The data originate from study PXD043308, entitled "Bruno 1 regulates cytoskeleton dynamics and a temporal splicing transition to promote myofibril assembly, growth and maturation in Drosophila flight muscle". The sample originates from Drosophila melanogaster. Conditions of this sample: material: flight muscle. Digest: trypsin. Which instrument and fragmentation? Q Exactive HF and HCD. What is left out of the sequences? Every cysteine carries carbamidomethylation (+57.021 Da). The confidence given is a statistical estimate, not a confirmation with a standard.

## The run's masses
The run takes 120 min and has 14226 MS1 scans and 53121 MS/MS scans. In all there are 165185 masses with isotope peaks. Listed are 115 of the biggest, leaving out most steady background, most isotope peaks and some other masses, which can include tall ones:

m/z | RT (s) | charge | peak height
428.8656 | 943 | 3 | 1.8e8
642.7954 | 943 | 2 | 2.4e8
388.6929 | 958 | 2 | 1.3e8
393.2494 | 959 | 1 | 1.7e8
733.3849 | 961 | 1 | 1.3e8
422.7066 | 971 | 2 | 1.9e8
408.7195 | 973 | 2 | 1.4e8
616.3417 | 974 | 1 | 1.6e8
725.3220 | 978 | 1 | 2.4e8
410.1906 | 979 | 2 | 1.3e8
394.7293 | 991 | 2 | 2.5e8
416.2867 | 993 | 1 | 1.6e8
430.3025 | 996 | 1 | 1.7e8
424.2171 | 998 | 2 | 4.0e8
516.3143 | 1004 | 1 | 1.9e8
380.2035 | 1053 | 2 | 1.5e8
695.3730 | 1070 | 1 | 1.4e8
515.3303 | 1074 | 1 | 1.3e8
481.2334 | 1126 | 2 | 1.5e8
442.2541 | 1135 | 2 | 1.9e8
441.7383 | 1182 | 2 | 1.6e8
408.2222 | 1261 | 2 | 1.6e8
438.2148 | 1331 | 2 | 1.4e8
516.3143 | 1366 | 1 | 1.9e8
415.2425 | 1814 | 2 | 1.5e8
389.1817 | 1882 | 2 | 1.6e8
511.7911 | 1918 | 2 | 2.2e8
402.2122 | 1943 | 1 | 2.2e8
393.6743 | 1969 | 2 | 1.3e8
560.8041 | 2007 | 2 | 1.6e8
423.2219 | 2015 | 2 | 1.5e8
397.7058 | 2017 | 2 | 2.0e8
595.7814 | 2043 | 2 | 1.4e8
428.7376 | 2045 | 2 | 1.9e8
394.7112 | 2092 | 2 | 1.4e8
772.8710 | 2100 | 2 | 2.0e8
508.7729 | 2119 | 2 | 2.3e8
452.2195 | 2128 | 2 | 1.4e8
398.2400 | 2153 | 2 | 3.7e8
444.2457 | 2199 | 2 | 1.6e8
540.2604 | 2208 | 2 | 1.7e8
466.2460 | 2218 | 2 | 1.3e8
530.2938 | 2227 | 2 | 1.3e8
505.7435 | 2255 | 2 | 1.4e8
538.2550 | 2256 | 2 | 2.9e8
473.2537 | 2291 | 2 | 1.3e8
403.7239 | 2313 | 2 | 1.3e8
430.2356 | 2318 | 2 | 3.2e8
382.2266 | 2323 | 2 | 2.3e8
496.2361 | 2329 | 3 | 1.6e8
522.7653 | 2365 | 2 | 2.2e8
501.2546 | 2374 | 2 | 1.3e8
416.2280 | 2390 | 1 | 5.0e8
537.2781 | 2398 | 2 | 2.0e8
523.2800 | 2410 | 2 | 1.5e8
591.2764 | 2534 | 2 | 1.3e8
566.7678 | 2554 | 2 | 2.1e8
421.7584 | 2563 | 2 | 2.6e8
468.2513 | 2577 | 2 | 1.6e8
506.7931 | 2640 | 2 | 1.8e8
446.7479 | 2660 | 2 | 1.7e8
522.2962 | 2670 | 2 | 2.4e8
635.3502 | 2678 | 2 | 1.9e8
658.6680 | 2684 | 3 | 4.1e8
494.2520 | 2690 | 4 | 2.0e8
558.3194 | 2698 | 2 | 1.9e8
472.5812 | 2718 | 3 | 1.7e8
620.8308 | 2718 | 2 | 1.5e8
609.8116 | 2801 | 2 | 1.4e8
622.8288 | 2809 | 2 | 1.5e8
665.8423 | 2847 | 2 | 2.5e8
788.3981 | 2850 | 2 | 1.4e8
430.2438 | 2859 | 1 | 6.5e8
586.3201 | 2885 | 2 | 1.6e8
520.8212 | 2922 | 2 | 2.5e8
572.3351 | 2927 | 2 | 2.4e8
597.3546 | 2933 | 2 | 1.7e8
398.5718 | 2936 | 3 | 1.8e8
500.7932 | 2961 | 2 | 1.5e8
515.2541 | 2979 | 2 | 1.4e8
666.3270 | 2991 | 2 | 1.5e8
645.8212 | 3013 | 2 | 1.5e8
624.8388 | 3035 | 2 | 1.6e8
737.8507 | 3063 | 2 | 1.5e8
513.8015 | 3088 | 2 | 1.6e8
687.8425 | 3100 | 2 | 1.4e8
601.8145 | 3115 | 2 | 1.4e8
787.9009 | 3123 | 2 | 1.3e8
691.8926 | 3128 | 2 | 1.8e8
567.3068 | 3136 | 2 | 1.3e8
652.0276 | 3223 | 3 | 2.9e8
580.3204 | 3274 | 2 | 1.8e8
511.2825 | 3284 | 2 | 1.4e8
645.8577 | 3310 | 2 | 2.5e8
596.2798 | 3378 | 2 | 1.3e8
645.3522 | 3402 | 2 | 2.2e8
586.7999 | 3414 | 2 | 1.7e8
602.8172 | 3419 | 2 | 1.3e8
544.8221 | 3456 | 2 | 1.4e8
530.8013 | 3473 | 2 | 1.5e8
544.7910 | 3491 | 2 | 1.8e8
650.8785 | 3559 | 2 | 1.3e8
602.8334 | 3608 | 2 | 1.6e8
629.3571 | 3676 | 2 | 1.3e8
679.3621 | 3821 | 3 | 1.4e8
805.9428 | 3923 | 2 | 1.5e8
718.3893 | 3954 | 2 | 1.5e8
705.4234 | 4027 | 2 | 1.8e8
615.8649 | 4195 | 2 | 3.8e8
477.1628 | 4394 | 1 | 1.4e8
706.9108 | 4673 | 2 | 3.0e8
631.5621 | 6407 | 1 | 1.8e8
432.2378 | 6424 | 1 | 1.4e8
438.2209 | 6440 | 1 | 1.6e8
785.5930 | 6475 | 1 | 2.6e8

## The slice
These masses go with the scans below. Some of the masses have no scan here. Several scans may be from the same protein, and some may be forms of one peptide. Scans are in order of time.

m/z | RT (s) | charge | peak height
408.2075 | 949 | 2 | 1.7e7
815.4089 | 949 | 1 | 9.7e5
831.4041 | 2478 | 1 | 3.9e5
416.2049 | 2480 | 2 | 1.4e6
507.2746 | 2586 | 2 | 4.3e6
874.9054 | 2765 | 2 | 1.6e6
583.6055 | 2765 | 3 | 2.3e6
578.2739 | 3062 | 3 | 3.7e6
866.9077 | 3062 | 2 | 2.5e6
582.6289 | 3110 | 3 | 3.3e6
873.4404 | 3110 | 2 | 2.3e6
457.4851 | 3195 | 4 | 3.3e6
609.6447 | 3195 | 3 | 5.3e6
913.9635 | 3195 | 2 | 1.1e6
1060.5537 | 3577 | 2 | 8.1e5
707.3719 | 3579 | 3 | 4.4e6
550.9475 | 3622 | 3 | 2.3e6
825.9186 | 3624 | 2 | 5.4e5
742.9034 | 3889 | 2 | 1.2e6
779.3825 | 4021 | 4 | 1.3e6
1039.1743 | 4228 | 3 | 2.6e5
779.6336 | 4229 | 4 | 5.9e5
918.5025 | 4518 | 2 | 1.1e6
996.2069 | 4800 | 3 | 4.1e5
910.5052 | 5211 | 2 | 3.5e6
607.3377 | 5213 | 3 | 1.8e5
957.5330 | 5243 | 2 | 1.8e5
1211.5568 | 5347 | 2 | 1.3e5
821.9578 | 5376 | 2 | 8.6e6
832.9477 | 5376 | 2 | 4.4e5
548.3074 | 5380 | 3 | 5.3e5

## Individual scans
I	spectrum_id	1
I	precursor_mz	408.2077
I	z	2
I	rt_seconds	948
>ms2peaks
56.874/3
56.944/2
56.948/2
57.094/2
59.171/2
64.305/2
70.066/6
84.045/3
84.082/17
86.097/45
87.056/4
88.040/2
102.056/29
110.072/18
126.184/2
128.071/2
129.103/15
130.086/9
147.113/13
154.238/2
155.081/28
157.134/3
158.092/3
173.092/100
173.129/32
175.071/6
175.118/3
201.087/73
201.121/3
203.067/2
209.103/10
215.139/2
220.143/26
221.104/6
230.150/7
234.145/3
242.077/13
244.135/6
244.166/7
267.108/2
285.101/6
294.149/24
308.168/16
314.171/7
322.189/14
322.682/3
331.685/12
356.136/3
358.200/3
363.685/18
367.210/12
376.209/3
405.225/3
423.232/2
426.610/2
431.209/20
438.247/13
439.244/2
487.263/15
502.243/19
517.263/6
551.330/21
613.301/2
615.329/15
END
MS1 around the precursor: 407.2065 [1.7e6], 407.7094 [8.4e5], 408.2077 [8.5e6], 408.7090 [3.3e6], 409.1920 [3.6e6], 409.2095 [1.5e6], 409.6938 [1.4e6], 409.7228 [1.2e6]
Likeliest peptide: AELAHM[Oxidation]K
How sure: 0.99
Runners-up: nothing close
Source protein: Glucose-6-phosphate isomerase (Pgi, P52029)
Interpreted peaks: 84.045 imm(E-H2O), 84.082 imm(K-NH3), 86.097 imm(L/I), 102.056 imm(E), 110.072 imm(H), 129.103 y1-H2O, 130.086 y1-NH3, 147.113 y1, 173.092 a2, 201.087 b2, 209.103 internal AH, 230.150 y2-CH4SO, 285.101 internal HM[Oxidation], 294.149 y2, 308.168 y5^2, 314.171 b3, 322.189 internal LAH, 356.136 internal AHM[Oxidation], 363.685 y6-H2O^2, 367.210 y3-CH4SO, 376.209 prec-CH4SO^2, 431.209 y3, 438.247 y4-CH4SO, 502.243 y4, 551.330 y5-CH4SO, 615.329 y5

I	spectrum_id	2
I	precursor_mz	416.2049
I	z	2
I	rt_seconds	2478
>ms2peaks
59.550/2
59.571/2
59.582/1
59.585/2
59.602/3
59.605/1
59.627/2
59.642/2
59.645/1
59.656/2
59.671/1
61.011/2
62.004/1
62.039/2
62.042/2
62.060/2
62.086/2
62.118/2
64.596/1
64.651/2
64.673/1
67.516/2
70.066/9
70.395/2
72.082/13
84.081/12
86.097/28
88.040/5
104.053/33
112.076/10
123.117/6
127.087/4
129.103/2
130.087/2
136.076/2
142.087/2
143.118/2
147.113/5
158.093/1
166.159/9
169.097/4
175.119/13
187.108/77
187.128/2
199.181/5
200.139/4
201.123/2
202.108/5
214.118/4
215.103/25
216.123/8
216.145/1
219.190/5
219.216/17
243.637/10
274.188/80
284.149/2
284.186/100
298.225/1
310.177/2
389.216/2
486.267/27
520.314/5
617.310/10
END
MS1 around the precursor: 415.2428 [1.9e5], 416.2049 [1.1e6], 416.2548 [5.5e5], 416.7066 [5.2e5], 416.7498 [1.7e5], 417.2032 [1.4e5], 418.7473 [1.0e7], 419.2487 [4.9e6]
Likeliest peptide: DVMPDVR
How sure: 0.98
Runners-up: nothing close
Source protein: Glucose-6-phosphate isomerase (Pgi, P52029)
Interpreted peaks: 70.066 imm(P), 72.082 imm(V), 88.040 a1, 104.053 imm(M), 158.093 y1-NH3, 175.119 y1, 187.108 a2, 215.103 b2, 243.637 y4^2, 274.188 y2, 389.216 y3, 486.267 y4, 617.310 y5

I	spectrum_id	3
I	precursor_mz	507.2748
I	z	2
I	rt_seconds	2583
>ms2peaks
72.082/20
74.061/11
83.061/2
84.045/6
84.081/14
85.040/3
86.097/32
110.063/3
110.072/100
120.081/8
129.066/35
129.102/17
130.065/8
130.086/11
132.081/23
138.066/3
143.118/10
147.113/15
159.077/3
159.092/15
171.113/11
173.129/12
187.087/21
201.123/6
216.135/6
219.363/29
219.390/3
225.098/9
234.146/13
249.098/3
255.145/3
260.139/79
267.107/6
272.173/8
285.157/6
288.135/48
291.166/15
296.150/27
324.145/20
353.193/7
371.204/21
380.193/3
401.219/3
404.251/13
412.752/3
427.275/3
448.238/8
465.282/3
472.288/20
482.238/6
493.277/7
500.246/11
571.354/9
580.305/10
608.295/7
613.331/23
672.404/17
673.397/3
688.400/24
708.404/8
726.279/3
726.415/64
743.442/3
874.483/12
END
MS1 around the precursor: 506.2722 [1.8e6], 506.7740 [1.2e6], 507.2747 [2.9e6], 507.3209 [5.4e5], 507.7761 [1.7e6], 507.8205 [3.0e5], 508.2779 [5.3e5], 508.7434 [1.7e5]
Likeliest peptide: TWLLEHSK
How sure: 0.99
Runners-up: nothing close
Source protein: Glucose-6-phosphate isomerase (Pgi, P52029)
Interpreted peaks: 74.061 a1, 84.045 imm(E-H2O), 84.081 imm(K-NH3), 86.097 imm(L/I), 110.072 imm(H), 129.102 y1-H2O, 130.086 y1-NH3, 147.113 y1, 159.092 imm(W), 216.135 y2-H2O, 225.098 internal HS, 234.146 y2, 249.098 internal EH-H2O, 260.139 a2, 267.107 internal EH, 288.135 b2, 353.193 y3-H2O, 371.204 y3, 380.193 internal LEH, 401.219 b3, 448.238 y7-NH3^2, 482.238 y4-H2O, 493.277 internal LLEH, 500.246 y4, 613.331 y5, 708.404 y6-H2O, 726.415 y6

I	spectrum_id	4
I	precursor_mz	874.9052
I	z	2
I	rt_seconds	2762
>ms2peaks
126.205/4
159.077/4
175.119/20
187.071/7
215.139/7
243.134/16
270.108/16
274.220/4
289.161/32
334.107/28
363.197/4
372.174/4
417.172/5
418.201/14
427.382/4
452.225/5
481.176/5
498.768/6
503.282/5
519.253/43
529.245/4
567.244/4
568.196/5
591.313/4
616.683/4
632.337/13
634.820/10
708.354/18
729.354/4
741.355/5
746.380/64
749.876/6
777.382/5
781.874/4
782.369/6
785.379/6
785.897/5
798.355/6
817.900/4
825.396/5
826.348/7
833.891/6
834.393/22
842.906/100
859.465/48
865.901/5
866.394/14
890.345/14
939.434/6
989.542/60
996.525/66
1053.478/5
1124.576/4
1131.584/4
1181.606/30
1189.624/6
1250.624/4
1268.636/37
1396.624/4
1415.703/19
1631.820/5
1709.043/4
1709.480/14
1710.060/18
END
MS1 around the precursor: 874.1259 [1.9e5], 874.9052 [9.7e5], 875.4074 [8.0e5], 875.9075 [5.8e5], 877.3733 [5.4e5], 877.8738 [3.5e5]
Likeliest peptide: DAM[Oxidation]FSGQHINITENR
How sure: 0.99
Runners-up: nothing close
Source protein: Glucose-6-phosphate isomerase (Pgi, P52029)
Interpreted peaks: 159.077 a2, 175.119 y1, 187.071 b2, 215.139 internal IT, 270.108 b3-CH4SO, 289.161 y2, 334.107 b3, 418.201 y3, 481.176 b4, 498.768 y8^2, 519.253 y4, 632.337 y5, 634.820 y11^2, 708.354 y12^2, 729.354 y6-NH3, 746.380 y6, 749.876 y13-CH4SO^2, 781.874 y13^2, 782.369 y13^2 isotope, 826.348 b8-CH4SO, 842.906 prec-CH4SO^2, 859.465 y7, 865.901 prec-H2O^2, 866.394 prec-NH3^2, 890.345 b8, 939.434 b9-CH4SO, 996.525 y8, 1053.478 b10-CH4SO, 1124.576 y9, 1181.606 y10, 1250.624 y11-H2O, 1268.636 y11, 1415.703 y12

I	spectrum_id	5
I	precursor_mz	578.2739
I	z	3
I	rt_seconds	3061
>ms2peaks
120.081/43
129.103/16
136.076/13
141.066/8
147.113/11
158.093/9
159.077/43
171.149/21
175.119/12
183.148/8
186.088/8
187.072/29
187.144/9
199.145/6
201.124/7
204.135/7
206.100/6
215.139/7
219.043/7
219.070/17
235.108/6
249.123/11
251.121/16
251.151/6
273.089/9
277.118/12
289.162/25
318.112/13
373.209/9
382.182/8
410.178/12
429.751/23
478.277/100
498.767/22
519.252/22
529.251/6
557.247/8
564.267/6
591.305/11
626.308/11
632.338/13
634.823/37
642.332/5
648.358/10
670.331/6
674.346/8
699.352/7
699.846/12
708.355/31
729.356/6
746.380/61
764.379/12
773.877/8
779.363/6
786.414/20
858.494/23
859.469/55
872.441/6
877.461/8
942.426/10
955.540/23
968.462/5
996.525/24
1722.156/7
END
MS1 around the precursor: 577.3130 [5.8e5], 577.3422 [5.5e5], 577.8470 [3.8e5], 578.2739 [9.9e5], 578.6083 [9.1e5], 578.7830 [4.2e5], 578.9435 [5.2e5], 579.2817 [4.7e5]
Relative to scan 4, this peptide measures about 16.00 Da lighter. Recurring here: scan 4's y4, y5, y6, y7, y8, y8^2, y11^2 and y12^2. Moved by the same mass, divided by the ion's charge: that scan's b3 to 318.112, y13^2 to 773.877.
Likeliest peptide: DAMFSGQHINITENR
How sure: 0.99
Runners-up: nothing close
Source protein: Glucose-6-phosphate isomerase (Pgi, P52029)
Interpreted peaks: 120.081 imm(F), 158.093 y1-NH3, 159.077 a2, 175.119 y1, 186.088 internal GQ, 187.072 b2, 187.144 internal IT-CO, 215.139 internal IT, 235.108 internal FS, 251.121 y4-H2O^2, 251.151 internal HI, 289.162 y2, 318.112 b3, 410.178 internal SGQH, 478.277 internal HINI, 498.767 y8^2, 519.252 y4, 591.305 y10^2, 626.308 y11-NH3^2, 632.338 y5, 634.823 y11^2, 699.352 y12-H2O^2, 699.846 y12-NH3^2, 708.355 y12^2, 729.356 y6-NH3, 746.380 y6, 773.877 y13^2, 859.469 y7, 996.525 y8

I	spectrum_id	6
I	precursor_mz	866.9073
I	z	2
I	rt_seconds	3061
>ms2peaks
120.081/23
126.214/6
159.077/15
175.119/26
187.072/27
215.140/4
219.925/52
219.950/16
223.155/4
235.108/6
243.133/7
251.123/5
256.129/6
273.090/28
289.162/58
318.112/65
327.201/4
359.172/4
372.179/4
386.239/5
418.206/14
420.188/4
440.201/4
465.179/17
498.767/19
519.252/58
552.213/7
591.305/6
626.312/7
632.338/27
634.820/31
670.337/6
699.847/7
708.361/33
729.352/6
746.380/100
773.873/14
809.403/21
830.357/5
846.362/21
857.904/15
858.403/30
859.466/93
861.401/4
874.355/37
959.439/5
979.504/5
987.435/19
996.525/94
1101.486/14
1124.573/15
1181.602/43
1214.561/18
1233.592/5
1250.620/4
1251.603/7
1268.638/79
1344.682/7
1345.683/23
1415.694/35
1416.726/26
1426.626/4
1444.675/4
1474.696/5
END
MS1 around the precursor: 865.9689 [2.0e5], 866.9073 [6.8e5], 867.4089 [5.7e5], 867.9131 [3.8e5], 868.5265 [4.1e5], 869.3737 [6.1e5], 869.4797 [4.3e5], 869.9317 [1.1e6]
The same neutral mass as scan 5, at another charge and at about the same time. The peaks in common include that scan's y6, y7, y8, y8^2, y10^2, y11^2, y12^2 and y13^2.
Likeliest peptide: DAMFSGQHINITENR
How sure: 0.99
Runners-up: nothing close
Source protein: Glucose-6-phosphate isomerase (Pgi, P52029)
Interpreted peaks: 120.081 imm(F), 159.077 a2, 175.119 y1, 187.072 b2, 215.140 internal IT, 235.108 internal FS, 289.162 y2, 318.112 b3, 418.206 y3, 420.188 internal FSGQ, 465.179 b4, 498.767 y8^2, 519.252 y4, 552.213 b5, 591.305 y10^2, 626.312 y11-NH3^2, 632.338 y5, 634.820 y11^2, 699.847 y12-NH3^2, 708.361 y12^2, 729.352 y6-NH3, 746.380 y6, 773.873 y13^2, 809.403 y14^2, 846.362 a8, 857.904 prec-H2O^2, 858.403 prec-NH3^2, 859.466 y7, 874.355 b8, 959.439 a9, 979.504 y8-NH3, 987.435 b9, 996.525 y8, 1101.486 b10, 1124.573 y9, 1181.602 y10, 1214.561 b11, 1250.620 y11-H2O, 1251.603 y11-NH3, 1268.638 y11, 1415.694 y12, 1426.626 b13-H2O

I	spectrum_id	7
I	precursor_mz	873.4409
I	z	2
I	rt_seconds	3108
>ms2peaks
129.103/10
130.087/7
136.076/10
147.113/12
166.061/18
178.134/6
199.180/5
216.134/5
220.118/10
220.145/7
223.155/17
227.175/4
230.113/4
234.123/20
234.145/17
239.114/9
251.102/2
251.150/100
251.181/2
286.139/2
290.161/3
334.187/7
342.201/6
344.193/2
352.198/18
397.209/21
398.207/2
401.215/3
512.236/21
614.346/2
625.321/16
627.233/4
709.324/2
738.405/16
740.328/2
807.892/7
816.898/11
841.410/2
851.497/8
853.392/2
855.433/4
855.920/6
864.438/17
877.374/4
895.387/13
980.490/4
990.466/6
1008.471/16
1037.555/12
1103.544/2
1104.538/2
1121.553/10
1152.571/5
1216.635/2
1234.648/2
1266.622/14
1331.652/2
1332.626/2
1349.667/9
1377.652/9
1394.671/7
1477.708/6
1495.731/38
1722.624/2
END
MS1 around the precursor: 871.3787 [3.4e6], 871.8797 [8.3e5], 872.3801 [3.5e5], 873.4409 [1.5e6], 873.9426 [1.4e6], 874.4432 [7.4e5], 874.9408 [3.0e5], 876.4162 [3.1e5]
Likeliest peptide: LHTQNDGEILLDYSK
How sure: 0.99
Runners-up: nothing close
Source protein: Glucose-6-phosphate isomerase (Pgi, P52029)
Interpreted peaks: 129.103 y1-H2O, 130.087 y1-NH3, 136.076 imm(Y), 147.113 y1, 199.180 internal IL-CO, 216.134 y2-H2O, 223.155 a2, 227.175 internal IL, 230.113 internal TQ, 234.145 y2, 239.114 internal HT, 251.102 internal YS, 251.150 b2, 334.187 b3-H2O, 342.201 internal LLD, 352.198 b3, 397.209 y3, 512.236 y4, 625.321 y5, 709.324 b6, 738.405 y6, 807.892 y14-H2O^2, 816.898 y14^2, 851.497 y7, 864.438 prec-H2O^2, 877.374 b8-H2O, 895.387 b8, 990.466 b9-H2O, 1008.471 b9, 1037.555 y9, 1103.544 b10-H2O, 1104.538 b10-NH3, 1121.553 b10, 1152.571 y10, 1216.635 b11-H2O, 1234.648 b11, 1266.622 y11, 1331.652 b12-H2O, 1332.626 b12-NH3, 1349.667 b12, 1377.652 y12-NH3, 1394.671 y12, 1477.708 y13-H2O, 1495.731 y13

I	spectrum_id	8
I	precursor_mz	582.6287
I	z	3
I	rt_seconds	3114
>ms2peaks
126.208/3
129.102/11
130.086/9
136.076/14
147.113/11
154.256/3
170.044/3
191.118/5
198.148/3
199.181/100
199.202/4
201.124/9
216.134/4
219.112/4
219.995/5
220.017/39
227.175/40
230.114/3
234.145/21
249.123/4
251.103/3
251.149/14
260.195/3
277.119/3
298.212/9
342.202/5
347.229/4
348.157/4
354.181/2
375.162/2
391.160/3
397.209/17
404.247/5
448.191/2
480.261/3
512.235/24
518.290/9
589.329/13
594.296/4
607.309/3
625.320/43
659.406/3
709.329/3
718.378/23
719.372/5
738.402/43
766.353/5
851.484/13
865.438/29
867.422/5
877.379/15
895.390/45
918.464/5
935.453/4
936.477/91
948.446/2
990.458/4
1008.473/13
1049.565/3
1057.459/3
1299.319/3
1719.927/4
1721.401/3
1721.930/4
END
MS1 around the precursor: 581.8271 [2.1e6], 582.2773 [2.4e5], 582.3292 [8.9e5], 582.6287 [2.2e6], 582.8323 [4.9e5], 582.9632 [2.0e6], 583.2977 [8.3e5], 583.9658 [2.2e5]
The same neutral mass as scan 7, at another charge and at about the same time. The peaks in common include scan 7's b9, y1, y2, y3, y4, y5, y6 and y7.
Likeliest peptide: LHTQNDGEILLDYSK
How sure: 0.99
Runners-up: nothing close
Source protein: Glucose-6-phosphate isomerase (Pgi, P52029)
Interpreted peaks: 129.102 y1-H2O, 130.086 y1-NH3, 136.076 imm(Y), 147.113 y1, 216.134 y2-H2O, 234.145 y2, 251.149 b2, 342.202 internal LLD, 375.162 b7-NH3^2, 397.209 y3, 448.191 b8^2, 480.261 b4, 512.235 y4, 594.296 b5, 607.309 y5-H2O, 625.320 y5, 709.329 b6, 738.402 y6, 766.353 b7, 851.484 y7, 877.379 b8-H2O, 895.390 b8, 990.458 b9-H2O, 1008.473 b9

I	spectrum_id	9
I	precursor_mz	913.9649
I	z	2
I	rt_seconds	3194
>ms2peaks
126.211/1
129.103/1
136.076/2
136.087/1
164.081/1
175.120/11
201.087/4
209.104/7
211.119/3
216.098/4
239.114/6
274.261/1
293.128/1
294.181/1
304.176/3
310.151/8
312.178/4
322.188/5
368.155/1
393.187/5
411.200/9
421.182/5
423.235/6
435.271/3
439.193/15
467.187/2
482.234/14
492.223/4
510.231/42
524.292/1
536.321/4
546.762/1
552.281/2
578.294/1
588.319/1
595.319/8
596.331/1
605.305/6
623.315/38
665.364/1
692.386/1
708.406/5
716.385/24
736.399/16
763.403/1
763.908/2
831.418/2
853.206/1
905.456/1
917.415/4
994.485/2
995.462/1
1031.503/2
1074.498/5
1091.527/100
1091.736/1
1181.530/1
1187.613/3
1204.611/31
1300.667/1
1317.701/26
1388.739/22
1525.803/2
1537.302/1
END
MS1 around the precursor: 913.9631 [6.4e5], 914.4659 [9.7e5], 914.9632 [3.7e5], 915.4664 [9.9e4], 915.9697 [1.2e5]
Likeliest peptide: AETHALLPYDQYLHR
How sure: 0.99
Runners-up: nothing close
Source protein: Glucose-6-phosphate isomerase (Pgi, P52029)
Interpreted peaks: 136.076 imm(Y), 175.120 y1, 201.087 b2, 209.104 internal HA, 211.119 internal TH-CO, 239.114 internal TH, 310.151 internal THA, 312.178 y2, 322.188 internal HAL, 368.155 internal ETH, 411.200 a4, 421.182 b4-H2O, 423.235 internal THAL, 435.271 internal HALL, 439.193 b4, 482.234 a5, 492.223 b5-H2O, 510.231 b5, 588.319 y4, 595.319 a6, 605.305 b6-H2O, 623.315 b6, 708.406 a7, 716.385 y5, 736.399 b7, 763.403 y12^2, 763.908 y12^2 isotope, 831.418 y6, 905.456 prec-NH3^2, 994.485 y7, 1074.498 y8-NH3, 1091.527 y8, 1204.611 y9, 1300.667 y10-NH3, 1317.701 y10, 1388.739 y11, 1525.803 y12

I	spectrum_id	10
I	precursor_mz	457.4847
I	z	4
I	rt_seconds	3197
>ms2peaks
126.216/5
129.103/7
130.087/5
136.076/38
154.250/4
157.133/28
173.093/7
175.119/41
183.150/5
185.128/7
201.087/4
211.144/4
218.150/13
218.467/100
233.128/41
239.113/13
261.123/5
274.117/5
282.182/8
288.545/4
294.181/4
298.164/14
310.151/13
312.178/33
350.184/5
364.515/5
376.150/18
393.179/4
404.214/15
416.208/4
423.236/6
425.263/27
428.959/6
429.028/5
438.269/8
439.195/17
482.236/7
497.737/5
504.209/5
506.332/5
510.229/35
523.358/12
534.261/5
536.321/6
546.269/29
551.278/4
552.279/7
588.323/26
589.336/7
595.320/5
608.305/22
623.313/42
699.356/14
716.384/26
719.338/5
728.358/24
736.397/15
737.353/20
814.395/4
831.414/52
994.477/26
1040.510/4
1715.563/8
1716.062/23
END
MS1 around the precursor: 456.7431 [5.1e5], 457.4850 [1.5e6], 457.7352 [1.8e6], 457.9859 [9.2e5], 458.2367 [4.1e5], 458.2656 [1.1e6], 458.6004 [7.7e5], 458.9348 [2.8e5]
Same neutral mass as scan 9, in a different charge state and at about the same time. The peaks in common include that scan's b6, b7, y1, y2, y4, y5, y6 and y7.
Likeliest peptide: AETHALLPYDQYLHR
How sure: 0.99
Runners-up: nothing close
Source protein: Glucose-6-phosphate isomerase (Pgi, P52029)
Interpreted peaks: 136.076 imm(Y), 157.133 internal AL-CO, 173.093 a2, 175.119 y1, 183.150 internal LP-CO, 185.128 internal AL, 201.087 b2, 211.144 internal LP, 233.128 internal PY-CO, 239.113 internal TH, 261.123 internal PY, 310.151 internal THA, 312.178 y2, 350.184 y5-NH3^2, 364.515 y8^3, 376.150 internal PYD, 416.208 y6^2, 423.236 internal THAL, 425.263 y3, 439.195 b4, 482.236 a5, 497.737 y7^2, 504.209 internal PYDQ, 510.229 b5, 546.269 y8^2, 588.323 y4, 595.320 a6, 623.313 b6, 699.356 y5-NH3, 716.384 y5, 736.397 b7, 814.395 y6-NH3, 831.414 y6, 994.477 y7

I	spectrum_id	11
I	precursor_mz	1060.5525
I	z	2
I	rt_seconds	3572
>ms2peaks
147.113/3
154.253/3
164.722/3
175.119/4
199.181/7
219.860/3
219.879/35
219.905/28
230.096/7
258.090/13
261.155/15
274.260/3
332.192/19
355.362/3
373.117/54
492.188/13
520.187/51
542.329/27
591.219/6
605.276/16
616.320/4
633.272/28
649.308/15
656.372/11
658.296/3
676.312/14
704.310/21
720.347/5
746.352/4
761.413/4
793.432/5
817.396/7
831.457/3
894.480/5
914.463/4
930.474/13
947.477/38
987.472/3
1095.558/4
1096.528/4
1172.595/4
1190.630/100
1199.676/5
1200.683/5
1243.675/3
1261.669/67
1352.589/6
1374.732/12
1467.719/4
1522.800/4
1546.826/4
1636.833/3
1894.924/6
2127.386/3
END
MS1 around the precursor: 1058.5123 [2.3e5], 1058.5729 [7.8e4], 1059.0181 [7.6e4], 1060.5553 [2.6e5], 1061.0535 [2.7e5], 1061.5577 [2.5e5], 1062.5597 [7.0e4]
Likeliest peptide: LIPCDFIAPAQTHNPIAGGK
How sure: 0.99
Runners-up: nothing close
Source protein: Glucose-6-phosphate isomerase (Pgi, P52029)
Interpreted peaks: 147.113 y1, 199.181 a2, 230.096 internal PC-CO, 258.090 internal PC, 261.155 y3, 332.192 y4, 373.117 internal PCD, 520.187 internal PCDF, 542.329 y6, 633.272 internal PCDFI, 649.308 internal PAQTHN, 656.372 y7, 704.310 internal PCDFIA, 746.352 b6, 761.413 y15^2, 793.432 y8, 894.480 y9, 930.474 b8, 947.477 y18^2, 1190.630 y12, 1261.669 y13, 1374.732 y14, 1636.833 y16

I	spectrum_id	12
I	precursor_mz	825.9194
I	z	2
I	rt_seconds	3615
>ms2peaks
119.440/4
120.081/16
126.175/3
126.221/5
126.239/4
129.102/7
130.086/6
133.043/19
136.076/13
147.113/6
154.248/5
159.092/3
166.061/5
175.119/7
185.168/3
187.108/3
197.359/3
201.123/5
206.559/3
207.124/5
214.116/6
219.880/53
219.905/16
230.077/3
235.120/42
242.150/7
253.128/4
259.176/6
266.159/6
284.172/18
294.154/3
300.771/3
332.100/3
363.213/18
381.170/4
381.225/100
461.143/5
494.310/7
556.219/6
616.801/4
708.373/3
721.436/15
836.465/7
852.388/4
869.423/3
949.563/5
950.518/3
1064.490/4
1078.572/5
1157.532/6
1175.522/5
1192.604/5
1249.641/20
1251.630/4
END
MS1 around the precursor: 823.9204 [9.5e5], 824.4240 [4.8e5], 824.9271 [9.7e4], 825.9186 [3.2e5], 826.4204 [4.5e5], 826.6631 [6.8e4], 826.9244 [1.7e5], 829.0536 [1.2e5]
Likeliest peptide: AGLCGNELDNLLPHK
How sure: 0.99
Runners-up: nothing close
Source protein: Glucose-6-phosphate isomerase (Pgi, P52029)
Interpreted peaks: 129.102 y1-H2O, 130.086 y1-NH3, 133.043 imm(C(cam)), 147.113 y1, 242.150 b3, 266.159 y2-H2O, 284.172 y2, 332.100 internal CGN, 363.213 y3-H2O, 381.225 y3, 461.143 internal CGNE, 494.310 y4, 556.219 b6-NH3, 721.436 y6, 836.465 y7, 1157.532 b11

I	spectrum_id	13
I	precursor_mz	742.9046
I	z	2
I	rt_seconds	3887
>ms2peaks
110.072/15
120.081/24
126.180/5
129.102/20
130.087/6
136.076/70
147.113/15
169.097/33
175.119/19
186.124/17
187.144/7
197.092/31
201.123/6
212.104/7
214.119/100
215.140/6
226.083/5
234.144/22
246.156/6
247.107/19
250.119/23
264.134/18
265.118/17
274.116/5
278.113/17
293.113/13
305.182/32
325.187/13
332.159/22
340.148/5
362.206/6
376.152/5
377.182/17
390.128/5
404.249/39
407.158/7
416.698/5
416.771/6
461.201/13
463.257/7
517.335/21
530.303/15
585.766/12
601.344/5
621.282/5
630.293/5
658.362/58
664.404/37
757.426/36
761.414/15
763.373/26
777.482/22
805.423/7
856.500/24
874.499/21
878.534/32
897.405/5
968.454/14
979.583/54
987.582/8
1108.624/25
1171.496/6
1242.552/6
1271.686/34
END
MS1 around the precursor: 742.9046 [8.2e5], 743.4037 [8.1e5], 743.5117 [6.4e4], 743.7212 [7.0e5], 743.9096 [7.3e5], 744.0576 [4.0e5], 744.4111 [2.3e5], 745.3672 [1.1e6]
Likeliest peptide: VNYETTLFIVASK
How sure: 0.99
Runners-up: nothing close
Source protein: Glucose-6-phosphate isomerase (Pgi, P52029)
Interpreted peaks: 120.081 imm(F), 129.102 y1-H2O, 130.087 y1-NH3, 136.076 imm(Y), 147.113 y1, 186.124 a2, 187.144 internal TL-CO, 197.092 b2-NH3, 214.119 b2, 215.140 internal TL, 234.144 y2, 250.119 internal NY-CO, 265.118 internal YE-CO, 278.113 internal NY, 293.113 internal YE, 305.182 y3, 362.206 internal TLF, 377.182 b3, 404.249 y4, 407.158 internal NYE, 463.257 internal TTLF, 517.335 y5, 664.404 y6, 777.482 y7, 878.534 y8, 979.583 y9, 1108.624 y10, 1271.686 y11
Likely also present: QYPVVDHAYDAIVVGAGGAGLR (3+, m/z 743.39): 175.119 y1, 530.303 y6, 601.344 y7, 658.362 y8, 757.426 y9, 856.500 y10

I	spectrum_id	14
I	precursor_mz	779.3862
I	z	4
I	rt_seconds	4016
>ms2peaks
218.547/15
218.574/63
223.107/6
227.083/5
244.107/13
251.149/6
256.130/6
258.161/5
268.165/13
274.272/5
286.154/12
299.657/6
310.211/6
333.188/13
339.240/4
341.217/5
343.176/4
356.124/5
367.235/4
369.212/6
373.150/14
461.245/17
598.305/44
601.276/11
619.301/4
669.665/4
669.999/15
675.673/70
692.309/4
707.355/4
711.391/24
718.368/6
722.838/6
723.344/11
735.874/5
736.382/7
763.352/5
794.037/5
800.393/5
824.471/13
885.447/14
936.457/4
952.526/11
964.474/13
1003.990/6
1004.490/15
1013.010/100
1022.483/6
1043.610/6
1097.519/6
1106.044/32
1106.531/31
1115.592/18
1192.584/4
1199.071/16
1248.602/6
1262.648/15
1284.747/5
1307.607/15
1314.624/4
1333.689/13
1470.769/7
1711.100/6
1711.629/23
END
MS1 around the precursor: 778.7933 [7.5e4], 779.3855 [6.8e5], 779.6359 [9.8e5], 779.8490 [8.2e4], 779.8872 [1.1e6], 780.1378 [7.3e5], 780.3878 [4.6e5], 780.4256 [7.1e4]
Likeliest peptide: YSTGPIVWGEPGTNGQHAFYQLIHQGTR
How sure: 0.99
Runners-up: nothing close
Source protein: Glucose-6-phosphate isomerase (Pgi, P52029)
Interpreted peaks: 223.107 a2, 244.107 internal WG, 251.149 internal IH, 256.130 internal TGP, 258.161 internal VW-CO, 268.165 internal GPI, 286.154 internal VW, 299.657 y5^2, 310.211 internal PIV, 333.188 y3, 343.176 internal VWG, 367.235 internal GPIV, 369.212 internal TGPI, 373.150 internal WGE, 461.245 y4, 598.305 y5, 619.301 b6, 675.673 y18^3, 711.391 y6, 718.368 b7, 735.874 y12^2, 736.382 y12^2 isotope, 824.471 y7, 885.447 y15^2, 952.526 y8, 964.474 y17^2, 1003.990 y18-H2O^2, 1004.490 y18-NH3^2, 1013.010 y18^2, 1097.519 y20-NH3^2, 1106.044 y20^2, 1115.592 y9, 1199.071 y21^2, 1248.602 y22^2, 1262.648 y10, 1333.689 y11, 1470.769 y12

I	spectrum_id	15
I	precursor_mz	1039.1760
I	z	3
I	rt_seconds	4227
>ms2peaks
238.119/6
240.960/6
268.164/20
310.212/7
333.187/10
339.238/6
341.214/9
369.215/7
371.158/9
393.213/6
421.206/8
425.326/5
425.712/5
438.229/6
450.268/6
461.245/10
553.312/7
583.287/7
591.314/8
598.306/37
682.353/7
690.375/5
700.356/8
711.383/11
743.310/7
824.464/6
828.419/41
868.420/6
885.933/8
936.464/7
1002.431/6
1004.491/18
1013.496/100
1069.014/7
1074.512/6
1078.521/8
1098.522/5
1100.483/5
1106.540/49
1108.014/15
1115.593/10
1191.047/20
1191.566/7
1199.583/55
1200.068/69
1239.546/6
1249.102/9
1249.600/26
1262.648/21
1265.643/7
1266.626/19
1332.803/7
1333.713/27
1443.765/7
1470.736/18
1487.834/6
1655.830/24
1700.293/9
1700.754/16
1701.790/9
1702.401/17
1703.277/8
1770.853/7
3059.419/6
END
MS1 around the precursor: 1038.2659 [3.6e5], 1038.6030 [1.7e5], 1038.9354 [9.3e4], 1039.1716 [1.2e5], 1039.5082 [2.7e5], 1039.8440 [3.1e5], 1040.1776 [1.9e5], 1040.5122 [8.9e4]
Compared with scan 14, this peptide measures about 0.99 Da heavier. Recurring here: that scan's y4, y5, y6, y7, y9, y10, y11 and y12. Shifted by that mass, divided by the ion's charge: that scan's y15^2 to 885.933, y18^2 to 1013.496, y20^2 to 1106.540, y21^2 to 1199.583, y22^2 to 1249.102.
Likeliest peptide: YSTGPIVWGEPGTN[Deamidated]GQHAFYQLIHQGTR
How sure: 0.99
Runners-up: nothing close
Source protein: Glucose-6-phosphate isomerase (Pgi, P52029)
Interpreted peaks: 268.164 internal GPI, 310.212 internal PIV, 333.187 y3, 369.215 internal TGPI, 371.158 internal PGTN[Deamidated], 461.245 y4, 553.312 internal PIVWG, 598.306 y5, 682.353 internal PIVWGE, 700.356 b7-H2O, 711.383 y6, 824.464 y7, 828.419 y14^2, 885.933 y15^2, 936.464 y16^2, 1004.491 y18-H2O^2, 1013.496 y18^2, 1069.014 y19-H2O^2, 1106.540 y20^2, 1115.593 y9, 1191.047 y21-NH3^2, 1199.583 y21^2, 1249.102 y22^2, 1249.600 y22^2 isotope, 1262.648 y10, 1333.713 y11, 1470.736 y12, 1655.830 y14, 1770.853 y15

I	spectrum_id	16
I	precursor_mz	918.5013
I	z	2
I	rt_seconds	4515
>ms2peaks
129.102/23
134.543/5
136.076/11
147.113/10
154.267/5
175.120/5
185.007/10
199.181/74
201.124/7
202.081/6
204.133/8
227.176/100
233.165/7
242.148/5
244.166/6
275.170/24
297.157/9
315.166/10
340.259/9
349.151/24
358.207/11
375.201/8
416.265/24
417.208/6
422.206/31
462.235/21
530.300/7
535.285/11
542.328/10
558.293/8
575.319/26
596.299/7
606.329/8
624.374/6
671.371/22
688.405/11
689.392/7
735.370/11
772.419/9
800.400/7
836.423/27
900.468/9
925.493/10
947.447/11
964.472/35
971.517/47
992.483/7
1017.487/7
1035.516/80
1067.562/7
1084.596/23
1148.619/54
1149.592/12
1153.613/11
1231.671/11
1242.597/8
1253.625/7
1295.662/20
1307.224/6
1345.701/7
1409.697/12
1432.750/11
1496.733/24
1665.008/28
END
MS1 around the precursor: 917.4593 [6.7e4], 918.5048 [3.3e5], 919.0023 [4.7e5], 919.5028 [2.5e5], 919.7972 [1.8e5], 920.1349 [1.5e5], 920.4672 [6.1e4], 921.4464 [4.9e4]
Likeliest peptide: ILLSNFLAQTEALM[Oxidation]AGK
How sure: 0.99
Runners-up: nothing close
Source protein: Glucose-6-phosphate isomerase (Pgi, P52029)
Interpreted peaks: 129.102 y1-H2O, 147.113 y1, 199.181 a2, 201.124 internal LS, 202.081 internal SN, 204.133 y2, 227.176 b2, 275.170 y3, 297.157 internal LSN-H2O, 315.166 internal LSN, 340.259 b3, 349.151 internal SNF, 358.207 y4-CH4SO, 375.201 internal NFL, 422.206 y4, 462.235 internal LSNF, 535.285 y5, 542.328 y6-CH4SO, 606.329 y6, 671.371 b6-NH3, 688.405 b6, 735.370 y7, 772.419 y8-CH4SO, 836.423 y8, 947.447 y9-NH3, 964.472 y9, 971.517 y10-CH4SO, 1017.487 y10-H2O, 1035.516 y10, 1084.596 b10-NH3, 1148.619 y11, 1231.671 y12-CH4SO, 1295.662 y12, 1345.701 y13-CH4SO, 1409.697 y13, 1432.750 y14-CH4SO, 1496.733 y14

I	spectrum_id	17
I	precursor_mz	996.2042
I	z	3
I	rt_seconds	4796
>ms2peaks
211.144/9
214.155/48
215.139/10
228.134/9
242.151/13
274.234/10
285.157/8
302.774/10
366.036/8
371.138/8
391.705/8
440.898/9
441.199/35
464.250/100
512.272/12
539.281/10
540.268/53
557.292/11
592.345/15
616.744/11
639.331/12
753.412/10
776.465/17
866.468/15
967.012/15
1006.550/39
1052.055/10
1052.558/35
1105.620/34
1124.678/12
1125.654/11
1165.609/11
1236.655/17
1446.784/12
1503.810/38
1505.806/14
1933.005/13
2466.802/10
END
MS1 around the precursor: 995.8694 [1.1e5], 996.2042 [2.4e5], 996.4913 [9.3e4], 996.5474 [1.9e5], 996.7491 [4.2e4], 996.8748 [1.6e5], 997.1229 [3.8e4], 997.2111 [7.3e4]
Likeliest peptide: QITDVVNIGIGGSDLGPLMVTEALKPYGK via the M+1 peak
How sure: 0.95
Runners-up: nothing close
Source protein: Glucose-6-phosphate isomerase (Pgi, P52029)
Interpreted peaks: 211.144 internal PL, 214.155 a2, 215.139 internal IT, 228.134 internal NI, 242.151 b2, 285.157 internal NIG, 441.199 b4-NH3, 464.250 y4, 539.281 b5-H2O, 540.268 b5-NH3, 557.292 b5, 592.345 y5, 639.331 b6-NH3, 776.465 y7, 866.468 y16^2, 967.012 y19^2, 1006.550 y9, 1052.055 y21^2, 1052.558 y21^2 isotope, 1105.620 y10, 1165.609 y23^2, 1236.655 y11, 1446.784 y13, 1503.810 y14, 1933.005 y19

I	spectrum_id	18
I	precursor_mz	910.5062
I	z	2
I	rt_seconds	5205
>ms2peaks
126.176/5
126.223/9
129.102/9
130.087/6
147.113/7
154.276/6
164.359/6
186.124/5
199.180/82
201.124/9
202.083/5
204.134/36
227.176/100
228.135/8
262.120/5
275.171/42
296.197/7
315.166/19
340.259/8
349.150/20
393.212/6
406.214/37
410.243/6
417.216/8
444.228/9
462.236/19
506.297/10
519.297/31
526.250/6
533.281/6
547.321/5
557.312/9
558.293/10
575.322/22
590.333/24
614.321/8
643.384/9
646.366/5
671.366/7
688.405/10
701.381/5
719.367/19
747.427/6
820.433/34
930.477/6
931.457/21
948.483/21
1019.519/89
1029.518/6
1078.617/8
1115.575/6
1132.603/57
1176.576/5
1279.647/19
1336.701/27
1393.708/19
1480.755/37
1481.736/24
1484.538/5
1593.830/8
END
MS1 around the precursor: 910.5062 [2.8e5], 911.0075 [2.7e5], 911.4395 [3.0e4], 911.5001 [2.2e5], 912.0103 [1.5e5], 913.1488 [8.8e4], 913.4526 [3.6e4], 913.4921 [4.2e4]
Relative to scan 16, this peptide measures about 15.99 Da lighter. Recurring here: that scan's b2, b3, b6, y1, y2 and y3. Moved by the same mass: scan 16's y4 to 406.214, y5 to 519.297, y6 to 590.333, y7 to 719.367, y8 to 820.433.
Likeliest peptide: ILLSNFLAQTEALMAGK
How sure: 0.99
Runners-up: nothing close
Source protein: Glucose-6-phosphate isomerase (Pgi, P52029)
Interpreted peaks: 129.102 y1-H2O, 130.087 y1-NH3, 147.113 y1, 186.124 y2-H2O, 199.180 a2, 201.124 internal LS, 202.083 internal SN, 204.134 y2, 227.176 b2, 262.120 internal NF, 275.171 y3, 315.166 internal LSN, 340.259 b3, 349.150 internal SNF, 406.214 y4, 462.236 internal LSNF, 519.297 y5, 558.293 y11-NH3^2, 590.333 y6, 688.405 b6, 719.367 y7, 820.433 y8, 930.477 y9-H2O, 931.457 y9-NH3, 948.483 y9, 1019.519 y10, 1115.575 y11-NH3, 1132.603 y11, 1393.708 y13, 1480.755 y14, 1593.830 y15

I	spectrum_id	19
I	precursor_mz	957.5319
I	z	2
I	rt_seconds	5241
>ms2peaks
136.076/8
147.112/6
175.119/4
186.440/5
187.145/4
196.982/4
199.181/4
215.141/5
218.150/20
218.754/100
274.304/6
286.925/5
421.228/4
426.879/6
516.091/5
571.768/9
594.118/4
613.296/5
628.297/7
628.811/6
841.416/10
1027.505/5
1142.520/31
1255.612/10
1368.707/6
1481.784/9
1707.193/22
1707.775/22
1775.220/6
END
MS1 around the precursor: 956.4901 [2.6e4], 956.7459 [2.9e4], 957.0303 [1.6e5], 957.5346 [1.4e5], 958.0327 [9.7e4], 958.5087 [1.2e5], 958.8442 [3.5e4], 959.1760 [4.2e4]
Likeliest peptide: NRINDEVWDLLLTLAK via the M+1 peak
How sure: 0.99
Runners-up: nothing close
Source protein: Glucose-6-phosphate isomerase (Pgi, P52029)
Interpreted peaks: 147.112 y1, 218.150 y2, 571.768 b9^2, 613.296 b5, 628.297 b10^2, 841.416 b7, 1027.505 b8, 1142.520 b9, 1255.612 b10, 1368.707 b11, 1481.784 b12

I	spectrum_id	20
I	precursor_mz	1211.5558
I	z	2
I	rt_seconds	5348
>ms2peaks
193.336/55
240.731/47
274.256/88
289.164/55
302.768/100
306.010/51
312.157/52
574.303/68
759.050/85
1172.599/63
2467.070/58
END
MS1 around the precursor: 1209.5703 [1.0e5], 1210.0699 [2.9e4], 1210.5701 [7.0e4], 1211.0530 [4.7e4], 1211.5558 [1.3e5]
Likeliest peptide: VTEFGIDSTNMFGFWDWVGGR via the M+1 peak
How sure: 0.60
Runners-up: none of these, 0.40
Source protein: Glucose-6-phosphate isomerase (Pgi, P52029), if the peptide is right
Interpreted peaks: 289.164 y3, 312.157 b3-H2O, 574.303 y5

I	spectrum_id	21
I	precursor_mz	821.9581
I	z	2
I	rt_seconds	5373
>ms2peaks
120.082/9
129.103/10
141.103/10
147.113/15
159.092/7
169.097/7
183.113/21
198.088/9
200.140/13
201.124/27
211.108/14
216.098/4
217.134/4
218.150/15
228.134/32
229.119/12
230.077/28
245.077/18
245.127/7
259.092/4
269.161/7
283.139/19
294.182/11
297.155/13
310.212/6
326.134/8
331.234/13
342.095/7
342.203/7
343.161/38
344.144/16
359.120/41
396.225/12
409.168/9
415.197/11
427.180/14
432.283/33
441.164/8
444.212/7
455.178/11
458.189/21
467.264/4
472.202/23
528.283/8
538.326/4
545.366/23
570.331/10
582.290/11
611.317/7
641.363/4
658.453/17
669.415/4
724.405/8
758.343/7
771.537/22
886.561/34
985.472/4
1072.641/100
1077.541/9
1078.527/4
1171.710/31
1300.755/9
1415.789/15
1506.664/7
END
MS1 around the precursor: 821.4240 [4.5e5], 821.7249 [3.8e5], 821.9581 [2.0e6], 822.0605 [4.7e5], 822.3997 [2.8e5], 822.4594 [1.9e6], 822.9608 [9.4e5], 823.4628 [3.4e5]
Likeliest peptide: INDEVWDLLLTLAK
How sure: 0.99
Runners-up: nothing close
Source protein: Glucose-6-phosphate isomerase (Pgi, P52029)
Interpreted peaks: 129.103 y1-H2O, 147.113 y1, 159.092 imm(W), 200.140 a2, 201.124 y2-NH3, 211.108 b2-NH3, 218.150 y2, 228.134 b2, 229.119 internal EV, 230.077 internal ND, 245.077 internal DE, 326.134 b3-NH3, 331.234 y3, 342.203 internal DLL, 343.161 b3, 344.144 internal DEV, 359.120 internal NDE, 415.197 internal EVW, 432.283 y4, 444.212 a4, 455.178 b4-NH3, 458.189 internal NDEV, 472.202 b4, 528.283 internal WDLL, 545.366 y5, 658.453 y6, 771.537 y7, 886.561 y8, 985.472 b8, 1072.641 y9, 1171.710 y10, 1300.755 y11, 1415.789 y12

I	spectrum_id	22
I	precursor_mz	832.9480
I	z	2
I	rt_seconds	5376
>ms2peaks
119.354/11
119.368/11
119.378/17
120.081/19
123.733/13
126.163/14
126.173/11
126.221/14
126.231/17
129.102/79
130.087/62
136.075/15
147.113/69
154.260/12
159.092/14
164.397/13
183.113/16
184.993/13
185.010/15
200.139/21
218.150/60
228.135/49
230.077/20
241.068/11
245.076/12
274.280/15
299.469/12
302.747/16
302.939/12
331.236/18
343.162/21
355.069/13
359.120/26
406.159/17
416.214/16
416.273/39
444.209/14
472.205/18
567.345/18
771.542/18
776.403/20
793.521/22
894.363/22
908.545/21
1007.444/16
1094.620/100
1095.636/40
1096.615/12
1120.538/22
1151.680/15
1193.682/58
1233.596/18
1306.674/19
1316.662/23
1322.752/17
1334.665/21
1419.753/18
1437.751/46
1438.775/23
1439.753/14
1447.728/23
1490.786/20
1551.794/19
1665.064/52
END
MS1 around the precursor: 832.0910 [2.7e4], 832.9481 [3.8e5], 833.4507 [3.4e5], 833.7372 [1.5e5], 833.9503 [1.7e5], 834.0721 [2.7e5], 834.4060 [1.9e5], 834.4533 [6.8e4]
Compared with scan 21, the neutral mass is about 21.98 Da heavier. Shared peaks include that scan's b2, b3, b4, y1, y2, y3 and y7. Moved by the same mass: scan 21's b8 to 1007.444, y8 to 908.545, y9 to 1094.620, y10 to 1193.682, y11 to 1322.752.
Likeliest peptide: INDEVWDLLLTLAK with a sodium ion in place of a proton (+21.982 Da) (unlocalised)
How sure: 0.90
Runners-up: nothing close
Source protein: Glucose-6-phosphate isomerase (Pgi, P52029)
Interpreted peaks: 129.102 y1-H2O, 130.087 y1-NH3, 147.113 y1, 159.092 imm(W), 200.139 a2, 218.150 y2, 228.135 b2, 230.077 internal ND, 245.076 internal DE, 331.236 y3, 343.162 b3, 359.120 internal NDE, 444.209 a4, 472.205 b4, 771.542 y7, 776.403 y13^2, 894.363 b7, 908.545 y8, 1007.444 b8, 1094.620 y9, 1120.538 b9, 1193.682 y10, 1233.596 b10, 1306.674 a11, 1316.662 b11-H2O, 1322.752 y11, 1334.665 b11, 1419.753 y12-H2O, 1437.751 y12, 1447.728 b12, 1551.794 y13

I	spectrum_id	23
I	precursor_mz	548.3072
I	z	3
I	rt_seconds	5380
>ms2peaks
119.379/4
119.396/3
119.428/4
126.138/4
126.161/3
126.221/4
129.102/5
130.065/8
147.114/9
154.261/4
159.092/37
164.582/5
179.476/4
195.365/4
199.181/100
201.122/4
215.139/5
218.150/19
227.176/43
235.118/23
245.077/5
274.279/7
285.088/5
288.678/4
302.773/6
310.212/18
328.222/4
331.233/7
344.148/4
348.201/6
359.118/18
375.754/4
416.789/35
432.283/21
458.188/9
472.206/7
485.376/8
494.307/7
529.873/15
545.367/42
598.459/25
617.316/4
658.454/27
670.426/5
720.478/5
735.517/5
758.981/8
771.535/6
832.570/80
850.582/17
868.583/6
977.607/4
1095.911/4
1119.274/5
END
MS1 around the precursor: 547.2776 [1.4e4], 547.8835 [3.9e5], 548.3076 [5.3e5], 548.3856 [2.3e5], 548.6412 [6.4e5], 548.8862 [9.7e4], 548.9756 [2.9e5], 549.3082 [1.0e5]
Same neutral mass as scan 21, in a different charge state and at about the same time. The peaks in common include scan 21's b4, y1, y2, y3, y4, y5, y6 and y7.
Likeliest peptide: INDEVWDLLLTLAK
How sure: 0.99
Runners-up: nothing close
Source protein: Glucose-6-phosphate isomerase (Pgi, P52029)
Interpreted peaks: 129.102 y1-H2O, 147.114 y1, 159.092 imm(W), 201.122 y2-NH3, 218.150 y2, 310.212 internal LLT-H2O, 328.222 internal LLT, 331.233 y3, 344.148 internal DEV, 359.118 internal NDE, 432.283 y4, 458.188 internal NDEV, 472.206 b4, 545.367 y5, 658.454 y6, 771.535 y7

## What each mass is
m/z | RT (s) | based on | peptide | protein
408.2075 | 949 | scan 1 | AELAHM[Oxidation]K | Pgi
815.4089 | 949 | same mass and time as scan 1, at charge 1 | AELAHM[Oxidation]K | Pgi
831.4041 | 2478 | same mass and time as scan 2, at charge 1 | DVMPDVR | Pgi
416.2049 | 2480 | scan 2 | DVMPDVR | Pgi
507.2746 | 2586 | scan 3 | TWLLEHSK | Pgi
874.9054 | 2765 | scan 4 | DAM[Oxidation]FSGQHINITENR | Pgi
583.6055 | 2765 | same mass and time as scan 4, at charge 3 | DAM[Oxidation]FSGQHINITENR | Pgi
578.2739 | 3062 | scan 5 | DAMFSGQHINITENR | Pgi
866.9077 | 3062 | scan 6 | DAMFSGQHINITENR | Pgi
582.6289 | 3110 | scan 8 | LHTQNDGEILLDYSK | Pgi
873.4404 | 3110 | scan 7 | LHTQNDGEILLDYSK | Pgi
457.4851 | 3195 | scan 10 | AETHALLPYDQYLHR | Pgi
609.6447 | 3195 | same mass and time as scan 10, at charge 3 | AETHALLPYDQYLHR | Pgi
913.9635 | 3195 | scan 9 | AETHALLPYDQYLHR | Pgi
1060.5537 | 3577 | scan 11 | LIPCDFIAPAQTHNPIAGGK | Pgi
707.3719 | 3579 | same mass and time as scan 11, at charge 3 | LIPCDFIAPAQTHNPIAGGK | Pgi
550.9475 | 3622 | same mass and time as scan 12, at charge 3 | AGLCGNELDNLLPHK | Pgi
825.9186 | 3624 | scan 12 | AGLCGNELDNLLPHK | Pgi
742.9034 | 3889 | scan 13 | VNYETTLFIVASK | Pgi
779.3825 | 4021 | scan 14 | YSTGPIVWGEPGTNGQHAFYQLIHQGTR | Pgi
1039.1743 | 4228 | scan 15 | YSTGPIVWGEPGTN[Deamidated]GQHAFYQLIHQGTR | Pgi
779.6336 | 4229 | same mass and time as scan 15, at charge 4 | YSTGPIVWGEPGTN[Deamidated]GQHAFYQLIHQGTR | Pgi
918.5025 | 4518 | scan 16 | ILLSNFLAQTEALM[Oxidation]AGK | Pgi
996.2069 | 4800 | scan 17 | QITDVVNIGIGGSDLGPLMVTEALKPYGK via the M+1 peak | Pgi
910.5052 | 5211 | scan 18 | ILLSNFLAQTEALMAGK | Pgi
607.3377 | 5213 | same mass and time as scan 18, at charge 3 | ILLSNFLAQTEALMAGK | Pgi
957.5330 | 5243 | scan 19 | NRINDEVWDLLLTLAK via the M+1 peak | Pgi
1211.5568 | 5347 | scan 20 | VTEFGIDSTNMFGFWDWVGGR via the M+1 peak (uncertain) | Pgi, if the peptide is right
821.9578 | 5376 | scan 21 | INDEVWDLLLTLAK | Pgi
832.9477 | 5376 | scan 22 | INDEVWDLLLTLAK and a sodium ion in place of a proton (+21.982 Da), position not fixed by the fragments | Pgi
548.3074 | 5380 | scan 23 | INDEVWDLLLTLAK | Pgi

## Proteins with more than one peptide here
- Scans 1, 2, 3, 4, 5, 6, 7, 8, 9, 10, 11, 12, 13, 14, 15, 16, 17, 18, 19, 21, 22 and 23: 14 peptides of Glucose-6-phosphate isomerase (Pgi, P52029). These scans cover residues 48-78, 87-101, 122-135, 153-181, 203-215, 231-238, 337-351, 377-424, 428-444 and 456-470 of its 558 residues. Scan 20 may belong here too.